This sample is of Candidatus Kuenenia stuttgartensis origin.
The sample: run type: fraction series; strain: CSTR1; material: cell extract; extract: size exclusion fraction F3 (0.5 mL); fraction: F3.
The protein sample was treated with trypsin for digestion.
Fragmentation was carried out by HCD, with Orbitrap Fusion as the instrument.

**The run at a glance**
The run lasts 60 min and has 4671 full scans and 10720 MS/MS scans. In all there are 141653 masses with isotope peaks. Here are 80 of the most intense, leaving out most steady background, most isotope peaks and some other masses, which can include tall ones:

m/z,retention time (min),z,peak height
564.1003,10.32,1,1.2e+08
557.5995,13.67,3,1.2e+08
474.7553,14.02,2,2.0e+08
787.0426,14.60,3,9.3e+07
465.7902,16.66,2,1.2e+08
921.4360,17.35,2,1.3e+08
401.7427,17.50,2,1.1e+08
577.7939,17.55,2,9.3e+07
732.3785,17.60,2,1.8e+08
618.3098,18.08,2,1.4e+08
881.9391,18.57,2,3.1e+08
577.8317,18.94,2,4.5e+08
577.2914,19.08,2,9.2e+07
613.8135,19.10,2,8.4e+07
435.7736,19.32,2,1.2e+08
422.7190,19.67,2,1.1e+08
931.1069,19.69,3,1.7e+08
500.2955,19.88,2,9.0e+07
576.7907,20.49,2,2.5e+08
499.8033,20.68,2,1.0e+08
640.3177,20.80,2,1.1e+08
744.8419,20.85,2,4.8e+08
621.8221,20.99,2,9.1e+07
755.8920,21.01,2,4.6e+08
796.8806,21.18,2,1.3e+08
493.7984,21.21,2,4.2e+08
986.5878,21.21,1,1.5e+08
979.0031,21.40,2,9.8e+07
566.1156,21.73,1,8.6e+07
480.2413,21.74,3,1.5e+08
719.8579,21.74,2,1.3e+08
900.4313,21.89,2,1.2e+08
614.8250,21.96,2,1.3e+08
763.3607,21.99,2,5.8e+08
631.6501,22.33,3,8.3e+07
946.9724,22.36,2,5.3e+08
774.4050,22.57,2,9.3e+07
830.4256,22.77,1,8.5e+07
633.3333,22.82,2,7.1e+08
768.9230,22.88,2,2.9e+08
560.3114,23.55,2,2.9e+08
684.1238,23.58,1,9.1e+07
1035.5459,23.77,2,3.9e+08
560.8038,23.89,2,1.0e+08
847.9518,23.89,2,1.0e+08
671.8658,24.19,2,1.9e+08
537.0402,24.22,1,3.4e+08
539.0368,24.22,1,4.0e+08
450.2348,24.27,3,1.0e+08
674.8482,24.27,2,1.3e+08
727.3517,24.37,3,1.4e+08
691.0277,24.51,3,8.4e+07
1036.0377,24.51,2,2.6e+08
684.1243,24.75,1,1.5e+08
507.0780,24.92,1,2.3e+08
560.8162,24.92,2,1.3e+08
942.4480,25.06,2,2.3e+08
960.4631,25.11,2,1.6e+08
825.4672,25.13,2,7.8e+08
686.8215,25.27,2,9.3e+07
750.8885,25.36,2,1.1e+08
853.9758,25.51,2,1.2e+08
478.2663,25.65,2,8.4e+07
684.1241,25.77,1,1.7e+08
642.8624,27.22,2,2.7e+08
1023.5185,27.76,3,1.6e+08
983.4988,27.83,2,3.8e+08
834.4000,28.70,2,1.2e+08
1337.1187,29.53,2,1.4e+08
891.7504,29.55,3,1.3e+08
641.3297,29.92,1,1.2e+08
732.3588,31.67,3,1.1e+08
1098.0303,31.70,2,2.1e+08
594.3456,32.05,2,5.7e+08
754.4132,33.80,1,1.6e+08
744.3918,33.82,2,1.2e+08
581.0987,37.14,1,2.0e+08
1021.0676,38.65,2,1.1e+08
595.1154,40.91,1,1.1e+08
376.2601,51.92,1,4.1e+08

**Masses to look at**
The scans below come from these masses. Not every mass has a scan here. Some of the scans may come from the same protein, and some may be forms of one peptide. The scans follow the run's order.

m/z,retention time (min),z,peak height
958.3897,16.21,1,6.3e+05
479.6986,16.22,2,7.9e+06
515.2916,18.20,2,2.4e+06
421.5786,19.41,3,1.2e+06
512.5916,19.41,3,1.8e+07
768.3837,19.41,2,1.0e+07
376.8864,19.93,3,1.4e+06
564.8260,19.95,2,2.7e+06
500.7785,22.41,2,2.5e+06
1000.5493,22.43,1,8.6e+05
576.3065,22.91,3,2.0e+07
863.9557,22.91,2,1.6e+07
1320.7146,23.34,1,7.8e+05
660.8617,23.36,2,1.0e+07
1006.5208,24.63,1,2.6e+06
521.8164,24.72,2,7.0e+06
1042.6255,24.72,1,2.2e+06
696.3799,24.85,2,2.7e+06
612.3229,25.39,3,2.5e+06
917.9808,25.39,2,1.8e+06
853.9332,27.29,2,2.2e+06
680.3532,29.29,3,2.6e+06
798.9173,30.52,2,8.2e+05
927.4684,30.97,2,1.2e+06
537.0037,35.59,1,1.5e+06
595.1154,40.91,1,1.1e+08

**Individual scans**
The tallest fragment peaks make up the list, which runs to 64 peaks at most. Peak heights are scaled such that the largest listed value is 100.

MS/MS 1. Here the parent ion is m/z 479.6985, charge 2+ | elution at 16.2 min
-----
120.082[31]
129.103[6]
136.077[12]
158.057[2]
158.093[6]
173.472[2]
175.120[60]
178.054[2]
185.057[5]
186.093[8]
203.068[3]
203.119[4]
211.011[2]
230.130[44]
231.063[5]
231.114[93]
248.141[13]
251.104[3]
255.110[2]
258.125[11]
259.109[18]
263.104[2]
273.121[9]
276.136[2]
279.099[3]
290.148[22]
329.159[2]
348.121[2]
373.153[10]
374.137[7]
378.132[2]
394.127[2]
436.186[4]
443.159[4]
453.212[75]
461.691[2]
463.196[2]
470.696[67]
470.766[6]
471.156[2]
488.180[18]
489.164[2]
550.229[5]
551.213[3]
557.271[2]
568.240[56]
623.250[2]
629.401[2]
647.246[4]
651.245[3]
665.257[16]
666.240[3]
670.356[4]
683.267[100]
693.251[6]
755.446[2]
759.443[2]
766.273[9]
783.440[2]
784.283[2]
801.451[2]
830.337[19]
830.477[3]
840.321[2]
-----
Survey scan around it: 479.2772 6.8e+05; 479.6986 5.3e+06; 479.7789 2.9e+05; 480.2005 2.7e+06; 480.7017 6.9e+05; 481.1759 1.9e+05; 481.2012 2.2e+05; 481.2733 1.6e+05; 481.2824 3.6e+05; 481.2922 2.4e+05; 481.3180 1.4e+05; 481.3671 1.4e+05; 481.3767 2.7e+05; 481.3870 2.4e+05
Ions assigned: 175.120 (y(1) +R) | 290.148 (y(2) +D) | 453.212 (y(3) +Y) | 568.240 (y(4) +D) | 683.267 (y(5) +D) | 830.337 (y(6) +F) | 276.136 (b(2) +QF) | 784.283 (b(6)) | 158.093 (y(1)-NH3) | 273.121 (y(2)-NH3) | 436.186 (y(3)-NH3) | 550.229 (y(4)-H2O) | 551.213 (y(4)-NH3) | 665.257 (y(5)-H2O) | 666.240 (y(5)-NH3) | 258.125 (b(2)-H2O) | 259.109 (b(2)-NH3) | 373.153 (b(3)-H2O) | 374.137 (b(3)-NH3) | 488.180 (b(4)-H2O) | 489.164 (b(4)-NH3) | 651.245 (b(5)-H2O) | 766.273 (b(6)-H2O) | 248.141 (a(2)) | 470.696 (p-H2O^2) | 203.068 (internal DD-CO) | 231.063 (internal DD) | 251.104 (internal DY-CO) | 263.104 (internal FD) | 279.099 (internal DY) | 378.132 (internal FDD) | 394.127 (internal DDY) | 120.082 (imm. F) | 136.077 (imm. Y)
Top hit: QFDDYDR, 0.99
Protein: Uncharacterized protein (kuste3558, Q1Q2S9, Kuenenia stuttgartiensis)

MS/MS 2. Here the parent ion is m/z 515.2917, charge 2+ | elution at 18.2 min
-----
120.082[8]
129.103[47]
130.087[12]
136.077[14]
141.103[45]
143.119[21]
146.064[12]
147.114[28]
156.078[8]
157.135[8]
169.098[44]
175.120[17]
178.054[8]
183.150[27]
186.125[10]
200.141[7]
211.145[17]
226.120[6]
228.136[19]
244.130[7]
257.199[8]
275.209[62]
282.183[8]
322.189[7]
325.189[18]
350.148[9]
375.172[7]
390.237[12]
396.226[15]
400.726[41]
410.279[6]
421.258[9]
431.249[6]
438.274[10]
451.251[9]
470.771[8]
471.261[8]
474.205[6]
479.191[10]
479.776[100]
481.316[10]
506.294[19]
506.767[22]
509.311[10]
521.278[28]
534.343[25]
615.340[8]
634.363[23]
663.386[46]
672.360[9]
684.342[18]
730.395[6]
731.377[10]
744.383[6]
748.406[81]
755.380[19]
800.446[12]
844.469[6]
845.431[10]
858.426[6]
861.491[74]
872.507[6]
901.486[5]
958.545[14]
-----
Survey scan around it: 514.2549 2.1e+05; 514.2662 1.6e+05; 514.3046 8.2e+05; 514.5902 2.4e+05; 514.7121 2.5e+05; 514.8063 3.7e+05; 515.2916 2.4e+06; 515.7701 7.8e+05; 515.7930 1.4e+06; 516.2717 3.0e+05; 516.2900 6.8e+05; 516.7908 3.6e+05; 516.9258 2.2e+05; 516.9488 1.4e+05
Ions assigned: 147.114 (y(1) +K) | 275.209 (y(2) +K) | 390.237 (y(3) +D) | 521.278 (y(4) +M) | 634.363 (y(5) +I) | 748.406 (y(6) +N) | 861.491 (y(7) +L) | 431.249 (y(7)^2) | 958.545 (y(8) +P) | 479.776 (y(8)^2) | 169.098 (b(2) +AP) | 282.183 (b(3) +L) | 396.226 (b(4) +N) | 509.311 (b(5) +I) | 755.380 (b(7) +MD) | 129.103 (y(1)-H2O) | 130.087 (y(1)-NH3) | 257.199 (y(2)-H2O) | 730.395 (y(6)-H2O) | 731.377 (y(6)-NH3) | 844.469 (y(7)-NH3) | 470.771 (y(8)-H2O^2) | 471.261 (y(8)-NH3^2) | 141.103 (a(2)) | 481.316 (a(5)) | 506.294 (p-H2O^2) | 183.150 (internal PL-CO) | 200.141 (internal LN-CO) | 211.145 (internal PL) | 228.136 (internal LN) | 244.130 (internal DK) | 325.189 (internal PLN) | 375.172 (internal MDK) | 438.274 (internal PLNI) | 474.205 (internal NIMD) | 684.342 (internal PLNIMD)
Top hit: APLNIMDKK, 0.99
Protein: Uncharacterized protein (kuste3558, Q1Q2S9, Kuenenia stuttgartiensis)

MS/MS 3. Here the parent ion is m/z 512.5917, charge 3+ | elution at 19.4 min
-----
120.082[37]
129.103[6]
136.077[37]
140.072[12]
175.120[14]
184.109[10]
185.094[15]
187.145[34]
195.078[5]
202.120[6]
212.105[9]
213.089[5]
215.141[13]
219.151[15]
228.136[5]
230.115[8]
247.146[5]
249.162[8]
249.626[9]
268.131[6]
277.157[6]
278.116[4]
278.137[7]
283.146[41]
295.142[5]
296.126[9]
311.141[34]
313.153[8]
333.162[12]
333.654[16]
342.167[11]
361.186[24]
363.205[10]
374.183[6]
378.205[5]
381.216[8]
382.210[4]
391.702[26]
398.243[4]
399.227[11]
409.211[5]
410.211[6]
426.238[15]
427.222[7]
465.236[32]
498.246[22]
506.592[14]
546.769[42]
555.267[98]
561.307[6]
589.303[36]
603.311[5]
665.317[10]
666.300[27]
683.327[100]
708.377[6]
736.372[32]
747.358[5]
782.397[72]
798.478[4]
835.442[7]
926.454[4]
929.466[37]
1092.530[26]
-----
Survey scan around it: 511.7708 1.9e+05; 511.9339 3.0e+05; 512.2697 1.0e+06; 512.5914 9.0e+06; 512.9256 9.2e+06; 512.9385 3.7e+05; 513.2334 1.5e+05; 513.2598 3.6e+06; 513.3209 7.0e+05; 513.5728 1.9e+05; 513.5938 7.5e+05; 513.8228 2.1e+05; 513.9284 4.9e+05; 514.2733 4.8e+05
Ions assigned: 175.120 (y(1) +R) | 361.186 (y(3) +GE) | 498.246 (y(4) +H) | 249.626 (y(4)^2) | 555.267 (y(5) +G) | 278.137 (y(5)^2) | 683.327 (y(6) +Q) | 342.167 (y(6)^2) | 782.397 (y(7) +V) | 391.702 (y(7)^2) | 929.466 (y(8) +F) | 465.236 (y(8)^2) | 1092.530 (y(9) +Y) | 546.769 (y(9)^2) | 603.311 (y(10)^2 +I) | 230.115 (b(2) +QT) | 665.317 (y(6)-H2O) | 666.300 (y(6)-NH3) | 333.162 (y(6)-H2O^2) | 333.654 (y(6)-NH3^2) | 212.105 (b(2)-H2O) | 213.089 (b(2)-NH3) | 313.153 (b(3)-H2O) | 426.238 (b(4)-H2O) | 427.222 (b(4)-NH3) | 589.303 (b(5)-H2O) | 736.372 (b(6)-H2O) | 835.442 (b(7)-H2O) | 202.120 (a(2)) | 506.592 (p-H2O^3) | 187.145 (internal TI-CO) | 215.141 (internal TI) | 219.151 (internal FV-CO) | 228.136 (internal VQ) | 247.146 (internal FV) | 249.162 (internal IY-CO) | 277.157 (internal IY) | 283.146 (internal YF-CO) | 311.141 (internal YF) | 378.205 (internal TIY) | 410.211 (internal YFV) | 120.082 (imm. F) | 136.077 (imm. Y)
Top hit: QTTIYFVQGHGER, 0.99
Protein: Uncharacterized protein (kuste3558, Q1Q2S9, Kuenenia stuttgartiensis)

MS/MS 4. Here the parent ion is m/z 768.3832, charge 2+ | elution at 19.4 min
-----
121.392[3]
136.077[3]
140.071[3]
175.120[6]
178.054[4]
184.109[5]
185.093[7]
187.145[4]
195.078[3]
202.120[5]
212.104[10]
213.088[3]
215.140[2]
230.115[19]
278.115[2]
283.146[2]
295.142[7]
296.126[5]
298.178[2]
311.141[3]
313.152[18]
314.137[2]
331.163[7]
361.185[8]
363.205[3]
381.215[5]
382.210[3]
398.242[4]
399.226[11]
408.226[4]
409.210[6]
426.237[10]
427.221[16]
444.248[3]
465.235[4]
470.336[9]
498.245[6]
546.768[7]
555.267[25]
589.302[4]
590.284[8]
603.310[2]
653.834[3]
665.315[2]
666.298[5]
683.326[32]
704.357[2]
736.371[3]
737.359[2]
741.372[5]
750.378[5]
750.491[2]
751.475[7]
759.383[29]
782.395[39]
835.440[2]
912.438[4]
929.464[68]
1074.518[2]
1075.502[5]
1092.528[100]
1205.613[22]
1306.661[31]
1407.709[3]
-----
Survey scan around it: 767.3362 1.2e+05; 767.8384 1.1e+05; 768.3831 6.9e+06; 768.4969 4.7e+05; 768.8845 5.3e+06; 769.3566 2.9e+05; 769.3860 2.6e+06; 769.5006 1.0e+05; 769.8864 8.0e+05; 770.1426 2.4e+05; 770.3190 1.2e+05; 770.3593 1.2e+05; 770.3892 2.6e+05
The same neutral mass as scan 3, at another charge and at about the same time. Recurring here: scan 3's y(5), y(6), y(7), y(8), y(8)^2, y(9), y(9)^2 and y(10)^2.
Ions assigned: 175.120 (y(1) +R) | 361.185 (y(3) +GE) | 498.245 (y(4) +H) | 555.267 (y(5) +G) | 683.326 (y(6) +Q) | 782.395 (y(7) +V) | 929.464 (y(8) +F) | 465.235 (y(8)^2) | 1092.528 (y(9) +Y) | 546.768 (y(9)^2) | 1205.613 (y(10) +I) | 603.310 (y(10)^2) | 1306.661 (y(11) +T) | 653.834 (y(11)^2) | 1407.709 (y(12) +T) | 704.357 (y(12)^2) | 230.115 (b(2) +QT) | 331.163 (b(3) +T) | 444.248 (b(4) +I) | 665.315 (y(6)-H2O) | 666.298 (y(6)-NH3) | 912.438 (y(8)-NH3) | 1074.518 (y(9)-H2O) | 1075.502 (y(9)-NH3) | 212.104 (b(2)-H2O) | 213.088 (b(2)-NH3) | 313.152 (b(3)-H2O) | 314.137 (b(3)-NH3) | 426.237 (b(4)-H2O) | 427.221 (b(4)-NH3) | 589.302 (b(5)-H2O) | 590.284 (b(5)-NH3) | 736.371 (b(6)-H2O) | 737.359 (b(6)-NH3) | 835.440 (b(7)-H2O) | 202.120 (a(2)) | 759.383 (p-H2O^2) | 187.145 (internal TI-CO) | 215.140 (internal TI) | 283.146 (internal YF-CO) | 311.141 (internal YF) | 136.077 (imm. Y)
Top hit: QTTIYFVQGHGER, 0.99
Protein: Uncharacterized protein (kuste3558, Q1Q2S9, Kuenenia stuttgartiensis)

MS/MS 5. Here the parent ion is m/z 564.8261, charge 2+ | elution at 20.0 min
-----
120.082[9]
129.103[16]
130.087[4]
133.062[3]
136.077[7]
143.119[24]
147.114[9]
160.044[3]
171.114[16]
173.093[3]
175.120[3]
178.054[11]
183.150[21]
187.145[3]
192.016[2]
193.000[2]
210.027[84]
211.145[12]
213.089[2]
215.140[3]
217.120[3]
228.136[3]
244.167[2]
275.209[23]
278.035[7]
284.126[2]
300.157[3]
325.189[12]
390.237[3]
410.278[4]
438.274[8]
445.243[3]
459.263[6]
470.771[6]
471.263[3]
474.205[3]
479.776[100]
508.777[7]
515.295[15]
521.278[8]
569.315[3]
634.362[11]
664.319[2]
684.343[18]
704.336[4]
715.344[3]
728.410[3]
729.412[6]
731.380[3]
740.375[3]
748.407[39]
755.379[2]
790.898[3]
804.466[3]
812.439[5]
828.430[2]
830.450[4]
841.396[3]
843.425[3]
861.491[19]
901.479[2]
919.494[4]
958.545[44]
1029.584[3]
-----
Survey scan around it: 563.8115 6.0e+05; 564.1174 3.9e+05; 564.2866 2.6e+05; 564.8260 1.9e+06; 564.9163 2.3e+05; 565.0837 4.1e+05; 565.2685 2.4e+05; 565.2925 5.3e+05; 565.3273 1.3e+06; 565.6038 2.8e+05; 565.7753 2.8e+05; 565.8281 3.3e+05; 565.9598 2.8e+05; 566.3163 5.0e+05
Relative to scan 2, this peptide measures about 99.07 Da heavier. Shared peaks include that scan's y(2), y(3), y(4), y(5), y(6), y(7), y(8) and y(8)^2.
Ions assigned: 147.114 (y(1) +K) | 275.209 (y(2) +K) | 390.237 (y(3) +D) | 521.278 (y(4) +M) | 634.362 (y(5) +I) | 748.407 (y(6) +N) | 861.491 (y(7) +L) | 958.545 (y(8) +P) | 479.776 (y(8)^2) | 1029.584 (y(9) +A) | 515.295 (y(9)^2) | 171.114 (b(2) +VA) | 129.103 (y(1)-H2O) | 130.087 (y(1)-NH3) | 731.380 (y(6)-NH3) | 470.771 (y(8)-H2O^2) | 471.263 (y(8)-NH3^2) | 143.119 (a(2)) | 183.150 (internal PL-CO) | 211.145 (internal PL) | 228.136 (internal LN) | 325.189 (internal PLN) | 438.274 (internal PLNI) | 474.205 (internal NIMD) | 569.315 (internal PLNIM) | 684.343 (internal PLNIMD)
Top hit: VAPLNIMDKK, 0.99
Protein: Uncharacterized protein (kuste3558, Q1Q2S9, Kuenenia stuttgartiensis)

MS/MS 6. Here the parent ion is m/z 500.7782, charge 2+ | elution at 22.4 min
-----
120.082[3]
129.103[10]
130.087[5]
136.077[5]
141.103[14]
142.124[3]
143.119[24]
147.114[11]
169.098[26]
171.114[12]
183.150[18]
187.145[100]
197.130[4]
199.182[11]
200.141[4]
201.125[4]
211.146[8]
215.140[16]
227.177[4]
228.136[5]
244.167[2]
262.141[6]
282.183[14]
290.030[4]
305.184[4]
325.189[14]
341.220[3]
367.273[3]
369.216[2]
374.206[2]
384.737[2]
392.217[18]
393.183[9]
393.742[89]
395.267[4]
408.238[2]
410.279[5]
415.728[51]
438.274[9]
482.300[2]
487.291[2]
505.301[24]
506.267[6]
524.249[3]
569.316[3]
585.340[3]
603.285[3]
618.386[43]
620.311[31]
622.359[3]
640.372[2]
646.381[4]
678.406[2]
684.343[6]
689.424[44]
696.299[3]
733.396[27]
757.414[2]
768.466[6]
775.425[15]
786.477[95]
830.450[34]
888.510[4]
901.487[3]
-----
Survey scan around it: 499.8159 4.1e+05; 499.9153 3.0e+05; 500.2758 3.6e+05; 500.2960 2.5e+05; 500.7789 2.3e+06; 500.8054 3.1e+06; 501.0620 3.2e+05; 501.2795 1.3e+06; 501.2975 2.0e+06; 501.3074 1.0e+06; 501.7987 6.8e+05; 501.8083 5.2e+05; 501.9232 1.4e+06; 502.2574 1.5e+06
Relative to scan 5, the neutral mass is about 128.10 Da lighter. The peaks in common include that scan's b(2) and y(1). Shifted by that mass: that scan's y(3) to 262.141 (y(2) here), y(4) to 393.183 (y(3) here), y(5) to 506.267 (y(4) here), y(6) to 620.311 (y(5) here), y(7) to 733.396 (y(6) here).
Ions assigned: 147.114 (y(1) +K) | 262.141 (y(2) +D) | 393.183 (y(3) +M) | 506.267 (y(4) +I) | 620.311 (y(5) +N) | 733.396 (y(6) +L) | 830.450 (y(7) +P) | 415.728 (y(7)^2) | 901.487 (y(8) +A) | 171.114 (b(2) +VA) | 129.103 (y(1)-H2O) | 130.087 (y(1)-NH3) | 603.285 (y(5)-NH3) | 143.119 (a(2)) | 282.183 (internal APL) | 325.189 (internal PLN) | 341.220 (internal LNI) | 438.274 (internal PLNI) | 569.316 (internal PLNIM) | 684.343 (internal PLNIMD)
Top hit: VAPLNIMDK, 0.99
Protein: Uncharacterized protein (kuste3558, Q1Q2S9, Kuenenia stuttgartiensis)
Apparently also in the isolation window: TIPAILSGTK (2+), giving 215.140 (b(2)) | 305.184 (y(3)) | 392.217 (y(4)) | 505.301 (y(5)) | 618.386 (y(6)) | 689.424 (y(7)) | 786.477 (y(8))

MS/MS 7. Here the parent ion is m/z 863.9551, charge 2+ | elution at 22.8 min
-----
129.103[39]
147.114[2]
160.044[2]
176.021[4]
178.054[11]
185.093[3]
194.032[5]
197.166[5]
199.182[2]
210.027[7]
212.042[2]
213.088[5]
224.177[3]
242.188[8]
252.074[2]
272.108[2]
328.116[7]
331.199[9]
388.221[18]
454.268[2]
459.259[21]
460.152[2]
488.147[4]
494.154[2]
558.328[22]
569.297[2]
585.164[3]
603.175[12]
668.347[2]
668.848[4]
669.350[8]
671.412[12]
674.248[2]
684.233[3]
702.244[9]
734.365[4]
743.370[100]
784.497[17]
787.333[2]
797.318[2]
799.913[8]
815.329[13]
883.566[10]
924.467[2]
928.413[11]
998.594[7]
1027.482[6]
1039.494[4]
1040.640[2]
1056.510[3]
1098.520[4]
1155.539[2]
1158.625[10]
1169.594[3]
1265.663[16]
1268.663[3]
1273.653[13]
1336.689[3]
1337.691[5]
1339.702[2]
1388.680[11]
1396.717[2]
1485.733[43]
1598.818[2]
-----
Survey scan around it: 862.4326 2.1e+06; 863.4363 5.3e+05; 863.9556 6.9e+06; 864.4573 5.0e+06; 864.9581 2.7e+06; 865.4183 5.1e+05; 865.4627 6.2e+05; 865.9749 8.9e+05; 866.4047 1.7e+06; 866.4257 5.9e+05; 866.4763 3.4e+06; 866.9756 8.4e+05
Ions assigned: 147.114 (y(1) +K) | 331.199 (y(3) +PS) | 388.221 (y(4) +G) | 459.259 (y(5) +A) | 558.328 (y(6) +V) | 671.412 (y(7) +I) | 784.497 (y(8) +L) | 883.566 (y(9) +V) | 998.594 (y(10) +D) | 1158.625 (y(11) +C[Carbamidomethyl]) | 1273.653 (y(12) +D) | 1388.680 (y(13) +D) | 1485.733 (y(14) +P) | 743.370 (y(14)^2) | 1598.818 (y(15) +I) | 799.913 (y(15)^2) | 242.188 (b(2) +KI) | 454.268 (b(4) +PD) | 569.297 (b(5) +D) | 1056.510 (b(9)) | 1169.594 (b(10) +I) | 1268.663 (b(11) +V) | 1339.702 (b(12) +A) | 1396.717 (b(13) +G) | 129.103 (y(1)-H2O) | 734.365 (y(14)-H2O^2) | 224.177 (b(2)-H2O) | 185.093 (internal PS) | 213.088 (internal PD) | 328.116 (internal PDD) | 488.147 (internal PDDC[Carbamidomethyl]) | 603.175 (internal PDDC[Carbamidomethyl]D) | 702.244 (internal PDDC[Carbamidomethyl]DV)
Top hit: KIPDDC[Carbamidomethyl]DVLIVAGPSK, 0.99
Protein: Uncharacterized protein (kuste3558, Q1Q2S9, Kuenenia stuttgartiensis)

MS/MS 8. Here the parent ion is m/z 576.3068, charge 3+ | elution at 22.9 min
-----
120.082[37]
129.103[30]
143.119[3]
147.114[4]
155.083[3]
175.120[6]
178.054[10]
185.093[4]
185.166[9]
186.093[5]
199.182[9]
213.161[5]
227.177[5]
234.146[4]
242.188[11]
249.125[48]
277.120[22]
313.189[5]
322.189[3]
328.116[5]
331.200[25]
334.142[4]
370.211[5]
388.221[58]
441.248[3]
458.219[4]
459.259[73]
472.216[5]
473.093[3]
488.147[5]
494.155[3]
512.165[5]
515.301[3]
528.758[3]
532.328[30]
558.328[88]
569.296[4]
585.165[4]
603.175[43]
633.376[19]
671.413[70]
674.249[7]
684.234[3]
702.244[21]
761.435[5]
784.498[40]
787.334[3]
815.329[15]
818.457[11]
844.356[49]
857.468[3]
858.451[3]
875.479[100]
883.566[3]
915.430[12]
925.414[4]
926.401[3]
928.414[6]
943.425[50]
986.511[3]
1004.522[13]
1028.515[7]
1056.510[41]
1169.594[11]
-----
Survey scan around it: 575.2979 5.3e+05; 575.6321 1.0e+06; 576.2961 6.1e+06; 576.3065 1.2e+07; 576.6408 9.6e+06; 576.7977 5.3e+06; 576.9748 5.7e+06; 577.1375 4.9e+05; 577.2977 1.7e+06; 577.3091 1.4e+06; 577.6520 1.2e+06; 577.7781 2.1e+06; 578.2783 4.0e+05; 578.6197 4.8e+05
The same neutral mass as scan 7, at another charge and at about the same time. Shared peaks include that scan's y(1), y(3), y(4), y(5), y(6), y(7), y(8) and y(9).
Ions assigned: 147.114 (y(1) +K) | 234.146 (y(2) +S) | 331.200 (y(3) +P) | 388.221 (y(4) +G) | 459.259 (y(5) +A) | 558.328 (y(6) +V) | 671.413 (y(7) +I) | 784.498 (y(8) +L) | 883.566 (y(9) +V) | 242.188 (b(2) +KI) | 569.296 (b(5) +PDD) | 844.356 (b(7) +C[Carbamidomethyl]D) | 943.425 (b(8) +V) | 472.216 (b(8)^2) | 1056.510 (b(9) +L) | 528.758 (b(9)^2) | 1169.594 (b(10) +I) | 129.103 (y(1)-H2O) | 313.189 (y(3)-H2O) | 370.211 (y(4)-H2O) | 441.248 (y(5)-H2O) | 925.414 (b(8)-H2O) | 926.401 (b(8)-NH3) | 915.430 (a(8)) | 1028.515 (a(9)) | 155.083 (internal GP) | 185.093 (internal PS) | 185.166 (internal VL-CO) | 199.182 (internal LI-CO) | 213.161 (internal VL) | 227.177 (internal LI) | 328.116 (internal PDD) | 488.147 (internal PDDC[Carbamidomethyl]) | 603.175 (internal PDDC[Carbamidomethyl]D) | 702.244 (internal PDDC[Carbamidomethyl]DV)
Top hit: KIPDDC[Carbamidomethyl]DVLIVAGPSK, 0.99
Protein: Uncharacterized protein (kuste3558, Q1Q2S9, Kuenenia stuttgartiensis)

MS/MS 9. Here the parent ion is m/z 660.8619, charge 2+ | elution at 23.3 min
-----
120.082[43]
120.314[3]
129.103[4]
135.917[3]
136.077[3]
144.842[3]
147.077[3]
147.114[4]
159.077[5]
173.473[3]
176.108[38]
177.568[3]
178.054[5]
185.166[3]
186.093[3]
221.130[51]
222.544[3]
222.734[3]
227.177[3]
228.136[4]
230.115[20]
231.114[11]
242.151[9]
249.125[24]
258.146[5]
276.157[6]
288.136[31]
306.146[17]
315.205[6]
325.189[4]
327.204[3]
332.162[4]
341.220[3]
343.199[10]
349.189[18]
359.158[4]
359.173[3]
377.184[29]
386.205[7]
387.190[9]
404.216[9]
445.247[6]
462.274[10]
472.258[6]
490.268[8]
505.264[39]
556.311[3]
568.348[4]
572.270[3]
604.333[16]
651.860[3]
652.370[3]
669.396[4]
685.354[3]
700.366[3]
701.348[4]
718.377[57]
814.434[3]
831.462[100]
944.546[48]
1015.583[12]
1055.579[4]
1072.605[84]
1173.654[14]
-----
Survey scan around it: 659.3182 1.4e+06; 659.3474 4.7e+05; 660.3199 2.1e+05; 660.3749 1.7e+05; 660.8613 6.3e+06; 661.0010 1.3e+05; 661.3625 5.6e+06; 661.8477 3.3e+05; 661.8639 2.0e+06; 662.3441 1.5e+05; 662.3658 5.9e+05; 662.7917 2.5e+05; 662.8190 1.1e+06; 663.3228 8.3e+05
Ions assigned: 147.114 (y(1) +K) | 276.157 (y(2) +E) | 404.216 (y(3) +Q) | 505.264 (y(4) +T) | 604.333 (y(5) +V) | 718.377 (y(6) +N) | 831.462 (y(7) +L) | 944.546 (y(8) +I) | 1015.583 (y(9) +A) | 1072.605 (y(10) +G) | 1173.654 (y(11) +T) | 249.125 (b(2) +FT) | 306.146 (b(3) +G) | 377.184 (b(4) +A) | 490.268 (b(5) +I) | 129.103 (y(1)-H2O) | 258.146 (y(2)-H2O) | 386.205 (y(3)-H2O) | 387.190 (y(3)-NH3) | 701.348 (y(6)-NH3) | 814.434 (y(7)-NH3) | 1055.579 (y(10)-NH3) | 231.114 (b(2)-H2O) | 288.136 (b(3)-H2O) | 359.173 (b(4)-H2O) | 472.258 (b(5)-H2O) | 700.366 (b(7)-NH3) | 221.130 (a(2)) | 349.189 (a(4)) | 462.274 (a(5)) | 651.860 (p-H2O^2) | 159.077 (internal TG) | 227.177 (internal IL) | 228.136 (internal LN) | 230.115 (internal TQ) | 242.151 (internal GAI) | 327.204 (internal LNV) | 341.220 (internal ILN) | 343.199 (internal TGAI) | 359.158 (internal TQE) | 120.082 (imm. F)
Top hit: FTGAILNVTQEK, 0.99
Protein: Uncharacterized protein (kuste3558, Q1Q2S9, Kuenenia stuttgartiensis)

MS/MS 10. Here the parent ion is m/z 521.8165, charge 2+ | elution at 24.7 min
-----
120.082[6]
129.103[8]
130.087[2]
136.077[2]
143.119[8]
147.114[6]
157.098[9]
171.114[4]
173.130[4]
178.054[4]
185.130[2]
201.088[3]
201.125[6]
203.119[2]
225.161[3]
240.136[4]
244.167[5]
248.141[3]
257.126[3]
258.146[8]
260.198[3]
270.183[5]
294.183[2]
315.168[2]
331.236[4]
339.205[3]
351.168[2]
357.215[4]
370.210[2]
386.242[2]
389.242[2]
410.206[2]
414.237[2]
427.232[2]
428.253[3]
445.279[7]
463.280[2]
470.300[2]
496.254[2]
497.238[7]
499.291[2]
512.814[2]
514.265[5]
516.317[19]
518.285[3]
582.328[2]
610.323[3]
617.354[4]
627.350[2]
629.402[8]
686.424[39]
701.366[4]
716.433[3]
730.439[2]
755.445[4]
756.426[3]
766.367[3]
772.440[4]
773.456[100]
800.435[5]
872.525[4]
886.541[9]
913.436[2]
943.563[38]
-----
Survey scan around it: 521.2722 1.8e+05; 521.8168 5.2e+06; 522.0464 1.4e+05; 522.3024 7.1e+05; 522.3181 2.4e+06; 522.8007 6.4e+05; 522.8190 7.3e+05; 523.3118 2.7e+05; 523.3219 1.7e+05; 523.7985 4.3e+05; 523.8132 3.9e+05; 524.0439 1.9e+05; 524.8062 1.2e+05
Ions assigned: 147.114 (y(1) +K) | 260.198 (y(2) +L) | 331.236 (y(3) +A) | 445.279 (y(4) +N) | 516.317 (y(5) +A) | 629.402 (y(6) +I) | 686.424 (y(7) +G) | 773.456 (y(8) +S) | 886.541 (y(9) +I) | 943.563 (y(10) +G) | 157.098 (b(2) +VG) | 270.183 (b(3) +I) | 357.215 (b(4) +S) | 414.237 (b(5) +G) | 130.087 (y(1)-NH3) | 428.253 (y(4)-NH3) | 499.291 (y(5)-NH3) | 755.445 (y(8)-H2O) | 756.426 (y(8)-NH3) | 463.280 (y(10)-H2O^2) | 339.205 (b(4)-H2O) | 129.103 (a(2)) | 386.242 (a(5)) | 512.814 (p-H2O^2) | 143.119 (internal GI-CO) | 171.114 (internal GI) | 173.130 (internal IS-CO) | 185.130 (internal IA) | 201.125 (internal IS) | 240.136 (internal GIS-H2O) | 257.126 (internal ANA) | 258.146 (internal GIS) | 315.168 (internal GISG) | 370.210 (internal IANA)
Top hit: VGISGIANALK, 0.99
Protein: Uncharacterized protein (kuste3558, Q1Q2S9, Kuenenia stuttgartiensis)

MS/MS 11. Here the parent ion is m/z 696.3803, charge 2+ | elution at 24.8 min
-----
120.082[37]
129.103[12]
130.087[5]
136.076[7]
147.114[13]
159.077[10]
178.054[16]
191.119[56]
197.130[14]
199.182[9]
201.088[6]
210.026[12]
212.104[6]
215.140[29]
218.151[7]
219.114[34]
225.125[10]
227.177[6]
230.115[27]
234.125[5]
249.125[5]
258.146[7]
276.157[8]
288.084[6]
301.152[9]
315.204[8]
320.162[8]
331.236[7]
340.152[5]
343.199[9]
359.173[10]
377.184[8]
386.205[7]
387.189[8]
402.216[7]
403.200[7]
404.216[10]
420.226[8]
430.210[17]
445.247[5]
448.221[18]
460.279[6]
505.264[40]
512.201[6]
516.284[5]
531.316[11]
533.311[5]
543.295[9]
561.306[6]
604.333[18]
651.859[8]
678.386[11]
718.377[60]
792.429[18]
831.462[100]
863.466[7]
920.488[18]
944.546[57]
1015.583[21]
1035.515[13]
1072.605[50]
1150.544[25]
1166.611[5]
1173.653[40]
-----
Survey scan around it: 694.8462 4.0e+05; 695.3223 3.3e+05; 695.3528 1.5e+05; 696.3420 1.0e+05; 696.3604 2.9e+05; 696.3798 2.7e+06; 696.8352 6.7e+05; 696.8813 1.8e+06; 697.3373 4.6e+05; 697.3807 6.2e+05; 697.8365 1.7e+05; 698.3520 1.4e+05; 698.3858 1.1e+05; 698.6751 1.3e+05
Compared with scan 9, this peptide measures about 71.04 Da heavier. The peaks in common include that scan's y(4), y(5), y(6), y(7), y(8), y(9), y(10) and y(11). Shifted by that mass: that scan's b(2) to 320.162 (b(3) here), b(3) to 377.184 (b(4) here), b(4) to 448.221 (b(5) here), b(5) to 561.306 (b(6) here).
Ions assigned: 147.114 (y(1) +K) | 276.157 (y(2) +E) | 404.216 (y(3) +Q) | 505.264 (y(4) +T) | 604.333 (y(5) +V) | 718.377 (y(6) +N) | 831.462 (y(7) +L) | 944.546 (y(8) +I) | 1015.583 (y(9) +A) | 1072.605 (y(10) +G) | 1173.653 (y(11) +T) | 219.114 (b(2) +AF) | 320.162 (b(3) +T) | 377.184 (b(4) +G) | 448.221 (b(5) +A) | 561.306 (b(6) +I) | 129.103 (y(1)-H2O) | 130.087 (y(1)-NH3) | 258.146 (y(2)-H2O) | 386.205 (y(3)-H2O) | 387.189 (y(3)-NH3) | 651.859 (y(12)-H2O^2) | 359.173 (b(4)-H2O) | 430.210 (b(5)-H2O) | 543.295 (b(6)-H2O) | 191.119 (a(2)) | 420.226 (a(5)) | 533.311 (a(6)) | 159.077 (internal TG) | 199.182 (internal IL-CO) | 212.104 (internal TQ-H2O) | 227.177 (internal IL) | 230.115 (internal TQ) | 249.125 (internal FT) | 343.199 (internal TGAI) | 120.082 (imm. F)
Top hit: AFTGAILNVTQEK, 0.99
Protein: Uncharacterized protein (kuste3558, Q1Q2S9, Kuenenia stuttgartiensis)

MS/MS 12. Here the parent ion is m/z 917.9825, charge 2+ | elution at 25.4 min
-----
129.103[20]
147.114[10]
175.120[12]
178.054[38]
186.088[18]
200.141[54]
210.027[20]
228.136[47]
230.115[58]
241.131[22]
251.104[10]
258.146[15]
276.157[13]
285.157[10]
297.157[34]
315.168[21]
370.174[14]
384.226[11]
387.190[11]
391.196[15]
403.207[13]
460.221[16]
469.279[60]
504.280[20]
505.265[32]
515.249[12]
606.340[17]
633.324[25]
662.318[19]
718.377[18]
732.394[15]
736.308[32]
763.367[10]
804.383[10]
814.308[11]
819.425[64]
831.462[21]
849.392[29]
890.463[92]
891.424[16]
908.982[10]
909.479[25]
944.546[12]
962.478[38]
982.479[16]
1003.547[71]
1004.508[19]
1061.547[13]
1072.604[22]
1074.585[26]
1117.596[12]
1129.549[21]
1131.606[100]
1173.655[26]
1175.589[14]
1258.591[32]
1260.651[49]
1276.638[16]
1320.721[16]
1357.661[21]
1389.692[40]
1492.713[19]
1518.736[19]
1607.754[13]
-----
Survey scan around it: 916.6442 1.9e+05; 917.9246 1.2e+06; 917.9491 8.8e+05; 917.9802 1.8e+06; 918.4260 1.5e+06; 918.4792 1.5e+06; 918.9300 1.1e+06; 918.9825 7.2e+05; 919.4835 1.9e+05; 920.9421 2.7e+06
Relative to scan 11, the neutral mass is about 443.20 Da heavier. The peaks in common include that scan's y(1), y(2), y(4), y(6), y(7), y(8), y(10) and y(11). Moved by the same mass: that scan's b(2) to 662.318 (b(6) here), b(3) to 763.367 (b(7) here), b(5) to 891.424 (b(9) here), b(6) to 1004.508 (b(10) here).
Ions assigned: 147.114 (y(1) +K) | 276.157 (y(2) +E) | 505.265 (y(4) +TQ) | 718.377 (y(6) +NV) | 831.462 (y(7) +L) | 944.546 (y(8) +I) | 1072.604 (y(10) +GA) | 1173.655 (y(11) +T) | 1320.721 (y(12) +F) | 315.168 (b(3) +KGE) | 515.249 (b(5) +EA) | 662.318 (b(6) +F) | 763.367 (b(7) +T) | 891.424 (b(9) +GA) | 1004.508 (b(10) +I) | 1117.596 (b(11) +L) | 129.103 (y(1)-H2O) | 258.146 (y(2)-H2O) | 387.190 (y(3)-NH3) | 297.157 (b(3)-H2O) | 908.982 (p-H2O^2) | 909.479 (p-NH3^2) | 230.115 (internal TGA)
Top hit: KGEEAFTGAILNVTQEK, 0.99
Protein: Uncharacterized protein (kuste3558, Q1Q2S9, Kuenenia stuttgartiensis)

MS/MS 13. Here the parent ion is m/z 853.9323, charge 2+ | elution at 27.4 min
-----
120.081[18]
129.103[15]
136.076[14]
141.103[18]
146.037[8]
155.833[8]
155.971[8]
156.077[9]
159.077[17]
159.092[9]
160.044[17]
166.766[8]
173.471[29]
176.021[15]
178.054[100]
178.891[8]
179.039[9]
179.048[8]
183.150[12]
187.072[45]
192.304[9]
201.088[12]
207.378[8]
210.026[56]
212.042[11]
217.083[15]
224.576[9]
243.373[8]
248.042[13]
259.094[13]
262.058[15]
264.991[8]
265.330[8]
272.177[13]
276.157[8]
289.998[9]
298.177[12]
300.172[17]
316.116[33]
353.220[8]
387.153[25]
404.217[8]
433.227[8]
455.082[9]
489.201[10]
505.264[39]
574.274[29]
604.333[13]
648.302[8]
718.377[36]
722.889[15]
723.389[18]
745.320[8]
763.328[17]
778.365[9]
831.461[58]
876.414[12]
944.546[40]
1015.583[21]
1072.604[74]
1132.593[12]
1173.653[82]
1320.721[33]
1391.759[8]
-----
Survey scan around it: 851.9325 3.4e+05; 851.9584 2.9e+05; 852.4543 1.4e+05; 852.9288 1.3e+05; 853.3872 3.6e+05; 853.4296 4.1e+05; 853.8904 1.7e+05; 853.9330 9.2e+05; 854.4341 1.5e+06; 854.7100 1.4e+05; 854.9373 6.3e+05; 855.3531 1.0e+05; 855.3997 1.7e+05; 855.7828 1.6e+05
Relative to scan 12, this peptide measures about 128.10 Da lighter. Recurring here: that scan's y(2), y(4), y(6), y(7), y(8), y(10), y(11) and y(12). Shifted by that mass: that scan's b(3) to 187.072 (b(2) here), b(5) to 387.153 (b(4) here), b(9) to 763.328 (b(8) here), b(10) to 876.414 (b(9) here).
Ions assigned: 276.157 (y(2) +EK) | 404.217 (y(3) +Q) | 505.264 (y(4) +T) | 604.333 (y(5) +V) | 718.377 (y(6) +N) | 831.461 (y(7) +L) | 944.546 (y(8) +I) | 1015.583 (y(9) +A) | 1072.604 (y(10) +G) | 1173.653 (y(11) +T) | 1320.721 (y(12) +F) | 1391.759 (y(13) +A) | 187.072 (b(2) +GE) | 316.116 (b(3) +E) | 387.153 (b(4) +A) | 763.328 (b(8)) | 876.414 (b(9) +I) | 129.103 (y(1)-H2O) | 745.320 (b(8)-H2O) | 159.077 (a(2)) | 201.088 (internal EA) | 259.094 (internal EE) | 120.081 (imm. F)
Top hit: GEEAFTGAILNVTQEK, 0.99
Protein: Uncharacterized protein (kuste3558, Q1Q2S9, Kuenenia stuttgartiensis)

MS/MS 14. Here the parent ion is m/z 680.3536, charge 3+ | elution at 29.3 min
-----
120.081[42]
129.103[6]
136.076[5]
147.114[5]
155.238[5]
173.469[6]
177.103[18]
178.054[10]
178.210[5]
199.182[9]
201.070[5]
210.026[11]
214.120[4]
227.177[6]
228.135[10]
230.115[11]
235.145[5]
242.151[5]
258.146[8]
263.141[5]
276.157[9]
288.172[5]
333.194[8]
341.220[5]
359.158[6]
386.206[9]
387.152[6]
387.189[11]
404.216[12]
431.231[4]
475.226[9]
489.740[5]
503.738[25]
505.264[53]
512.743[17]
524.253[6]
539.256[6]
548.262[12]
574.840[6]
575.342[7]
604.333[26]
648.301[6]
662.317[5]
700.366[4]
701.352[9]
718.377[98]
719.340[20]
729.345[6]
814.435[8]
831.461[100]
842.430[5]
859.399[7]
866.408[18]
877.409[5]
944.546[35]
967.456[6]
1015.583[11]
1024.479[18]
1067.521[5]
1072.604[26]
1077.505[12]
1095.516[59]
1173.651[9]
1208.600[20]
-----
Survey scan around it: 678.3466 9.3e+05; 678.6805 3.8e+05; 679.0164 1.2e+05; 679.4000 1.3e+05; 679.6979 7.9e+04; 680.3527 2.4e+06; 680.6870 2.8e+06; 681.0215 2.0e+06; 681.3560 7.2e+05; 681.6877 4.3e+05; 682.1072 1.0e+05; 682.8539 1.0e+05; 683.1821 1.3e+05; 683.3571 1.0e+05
Ions assigned: 147.114 (y(1) +K) | 276.157 (y(2) +E) | 404.216 (y(3) +Q) | 505.264 (y(4) +T) | 604.333 (y(5) +V) | 718.377 (y(6) +N) | 831.461 (y(7) +L) | 944.546 (y(8) +I) | 1015.583 (y(9) +A) | 1072.604 (y(10) +G) | 1173.651 (y(11) +T) | 333.194 (b(2) +[Carbamidomethyl]-FK) | 648.301 (b(5) +GEE) | 719.340 (b(6) +A) | 866.408 (b(7) +F) | 967.456 (b(8) +T) | 1024.479 (b(9) +G) | 512.743 (b(9)^2) | 1095.516 (b(10) +A) | 548.262 (b(10)^2) | 1208.600 (b(11) +I) | 129.103 (y(1)-H2O) | 258.146 (y(2)-H2O) | 386.206 (y(3)-H2O) | 387.189 (y(3)-NH3) | 700.366 (y(6)-H2O) | 701.352 (y(6)-NH3) | 814.435 (y(7)-NH3) | 475.226 (b(8)-H2O^2) | 503.738 (b(9)-H2O^2) | 1077.505 (b(10)-H2O) | 539.256 (b(10)-H2O^2) | 177.103 (a(1)) | 1067.521 (a(10)) | 199.182 (internal IL-CO) | 214.120 (internal NV) | 227.177 (internal IL) | 228.135 (internal LN) | 230.115 (internal TQ) | 242.151 (internal GAI) | 341.220 (internal ILN) | 359.158 (internal TQE) | 387.152 (internal GEEA) | 120.081 (imm. F)
Top hit: [Carbamidomethyl]-FKGEEAFTGAILNVTQEK, 0.40; or FK[Carbamidomethyl]GEEAFTGAILNVTQEK, 0.15; or another sequence or form, 0.45
Localization is not certain.
Protein: Uncharacterized protein (kuste3558, Q1Q2S9, Kuenenia stuttgartiensis), if the peptide is right

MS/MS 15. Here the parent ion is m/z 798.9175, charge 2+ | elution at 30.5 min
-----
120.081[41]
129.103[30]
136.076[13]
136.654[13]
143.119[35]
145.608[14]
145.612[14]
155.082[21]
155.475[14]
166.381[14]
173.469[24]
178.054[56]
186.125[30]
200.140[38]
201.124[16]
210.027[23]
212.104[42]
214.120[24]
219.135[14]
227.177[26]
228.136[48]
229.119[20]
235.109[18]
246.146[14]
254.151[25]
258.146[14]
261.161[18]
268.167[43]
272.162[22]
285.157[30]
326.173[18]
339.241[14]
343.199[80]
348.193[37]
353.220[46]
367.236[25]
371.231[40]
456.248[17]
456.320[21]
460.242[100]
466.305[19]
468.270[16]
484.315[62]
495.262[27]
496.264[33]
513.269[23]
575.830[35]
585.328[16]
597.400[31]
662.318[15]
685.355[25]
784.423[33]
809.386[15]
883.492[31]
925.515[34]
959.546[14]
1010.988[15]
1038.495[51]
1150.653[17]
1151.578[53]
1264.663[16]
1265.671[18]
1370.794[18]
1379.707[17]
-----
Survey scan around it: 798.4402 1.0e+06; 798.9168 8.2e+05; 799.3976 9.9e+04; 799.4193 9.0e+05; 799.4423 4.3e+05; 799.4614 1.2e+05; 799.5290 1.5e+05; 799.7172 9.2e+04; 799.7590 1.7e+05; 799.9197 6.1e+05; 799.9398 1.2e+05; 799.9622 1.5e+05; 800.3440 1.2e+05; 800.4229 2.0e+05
Ions assigned: 219.135 (y(2) +VT) | 662.318 (b(6)) | 809.386 (b(7) +F) | 1038.495 (b(10) +TGA) | 1151.578 (b(11) +I) | 1264.663 (b(12) +L) | 201.124 (y(2)-H2O) | 120.081 (imm. F) | 1265.671 (b(12) iso1)
Top hit: FKGEEAFTGAILNVT, 0.90
Protein: Uncharacterized protein (kuste3558, Q1Q2S9, Kuenenia stuttgartiensis)

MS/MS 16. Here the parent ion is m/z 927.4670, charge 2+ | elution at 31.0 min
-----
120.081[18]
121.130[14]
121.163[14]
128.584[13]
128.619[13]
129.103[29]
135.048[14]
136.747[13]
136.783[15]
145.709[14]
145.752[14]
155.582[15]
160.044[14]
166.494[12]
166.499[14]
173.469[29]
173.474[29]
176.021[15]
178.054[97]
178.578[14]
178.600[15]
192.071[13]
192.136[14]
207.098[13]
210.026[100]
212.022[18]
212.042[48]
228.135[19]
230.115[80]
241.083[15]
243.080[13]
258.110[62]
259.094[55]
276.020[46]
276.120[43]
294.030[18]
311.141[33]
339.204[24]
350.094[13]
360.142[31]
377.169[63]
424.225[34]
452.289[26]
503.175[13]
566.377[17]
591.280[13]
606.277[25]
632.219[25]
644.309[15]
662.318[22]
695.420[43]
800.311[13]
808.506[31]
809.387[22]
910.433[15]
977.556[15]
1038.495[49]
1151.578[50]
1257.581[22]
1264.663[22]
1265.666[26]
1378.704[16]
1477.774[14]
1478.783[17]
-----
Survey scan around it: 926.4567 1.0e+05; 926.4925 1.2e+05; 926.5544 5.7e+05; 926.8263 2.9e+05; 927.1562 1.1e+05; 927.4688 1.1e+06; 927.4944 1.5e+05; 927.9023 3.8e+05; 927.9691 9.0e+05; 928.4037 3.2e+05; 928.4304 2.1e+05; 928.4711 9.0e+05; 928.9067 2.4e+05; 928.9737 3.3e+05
Compared with scan 15, this peptide measures about 257.10 Da heavier. Recurring here: that scan's b(6), b(7), b(10), b(11) and b(12).
Ions assigned: 276.120 (y(2) +QE) | 377.169 (y(3) +T) | 591.280 (b(5)) | 662.318 (b(6) +A) | 809.387 (b(7) +F) | 910.433 (b(8) +T) | 1038.495 (b(10) +GA) | 1151.578 (b(11) +I) | 1264.663 (b(12) +L) | 1378.704 (b(13) +N) | 1477.774 (b(14) +V) | 258.110 (y(2)-H2O) | 259.094 (y(2)-NH3) | 360.142 (y(3)-NH3) | 644.309 (b(6)-H2O) | 230.115 (internal TGA) | 120.081 (imm. F) | 1265.666 (b(12) iso1) | 1478.783 (b(14) iso1)
Top hit: FKGEEAFTGAILNVTQE, 0.99
Protein: Uncharacterized protein (kuste3558, Q1Q2S9, Kuenenia stuttgartiensis)

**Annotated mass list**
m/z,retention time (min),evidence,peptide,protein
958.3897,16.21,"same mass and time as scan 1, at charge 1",QFDDYDR,Uncharacterized protein (Q1Q2S9)
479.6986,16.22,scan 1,QFDDYDR,Uncharacterized protein (Q1Q2S9)
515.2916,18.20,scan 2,APLNIMDKK,Uncharacterized protein (Q1Q2S9)
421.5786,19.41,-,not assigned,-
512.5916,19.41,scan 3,QTTIYFVQGHGER,Uncharacterized protein (Q1Q2S9)
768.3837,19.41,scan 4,QTTIYFVQGHGER,Uncharacterized protein (Q1Q2S9)
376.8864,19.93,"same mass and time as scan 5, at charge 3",VAPLNIMDKK,Uncharacterized protein (Q1Q2S9)
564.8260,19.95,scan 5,VAPLNIMDKK,Uncharacterized protein (Q1Q2S9)
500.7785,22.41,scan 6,VAPLNIMDK,Uncharacterized protein (Q1Q2S9)
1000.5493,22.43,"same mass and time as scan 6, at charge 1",VAPLNIMDK,Uncharacterized protein (Q1Q2S9)
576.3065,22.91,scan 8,KIPDDC[Carbamidomethyl]DVLIVAGPSK,Uncharacterized protein (Q1Q2S9)
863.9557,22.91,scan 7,KIPDDC[Carbamidomethyl]DVLIVAGPSK,Uncharacterized protein (Q1Q2S9)
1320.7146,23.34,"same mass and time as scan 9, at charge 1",FTGAILNVTQEK,Uncharacterized protein (Q1Q2S9)
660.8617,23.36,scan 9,FTGAILNVTQEK,Uncharacterized protein (Q1Q2S9)
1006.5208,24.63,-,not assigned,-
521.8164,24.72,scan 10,VGISGIANALK,Uncharacterized protein (Q1Q2S9)
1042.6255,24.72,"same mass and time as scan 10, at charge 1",VGISGIANALK,Uncharacterized protein (Q1Q2S9)
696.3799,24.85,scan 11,AFTGAILNVTQEK,Uncharacterized protein (Q1Q2S9)
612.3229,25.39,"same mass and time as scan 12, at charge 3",KGEEAFTGAILNVTQEK,Uncharacterized protein (Q1Q2S9)
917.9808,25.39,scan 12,KGEEAFTGAILNVTQEK,Uncharacterized protein (Q1Q2S9)
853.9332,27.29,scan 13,GEEAFTGAILNVTQEK,Uncharacterized protein (Q1Q2S9)
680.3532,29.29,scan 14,[Carbamidomethyl]-FKGEEAFTGAILNVTQEK (only a guess),"Uncharacterized protein (Q1Q2S9), if the peptide is right"
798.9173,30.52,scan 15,FKGEEAFTGAILNVT,Uncharacterized protein (Q1Q2S9)
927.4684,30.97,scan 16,FKGEEAFTGAILNVTQE,Uncharacterized protein (Q1Q2S9)
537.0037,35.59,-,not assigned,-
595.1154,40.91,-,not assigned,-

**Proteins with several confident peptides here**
- Scans 1, 2, 3, 4, 5, 6, 7, 8, 9, 10, 11, 12, 13, 15 and 16: 13 peptides of Uncharacterized protein (kuste3558, Q1Q2S9, Kuenenia stuttgartiensis). These scans cover residues 223-271 and 277-302 of its 569 residues. Scan 14 may belong here too.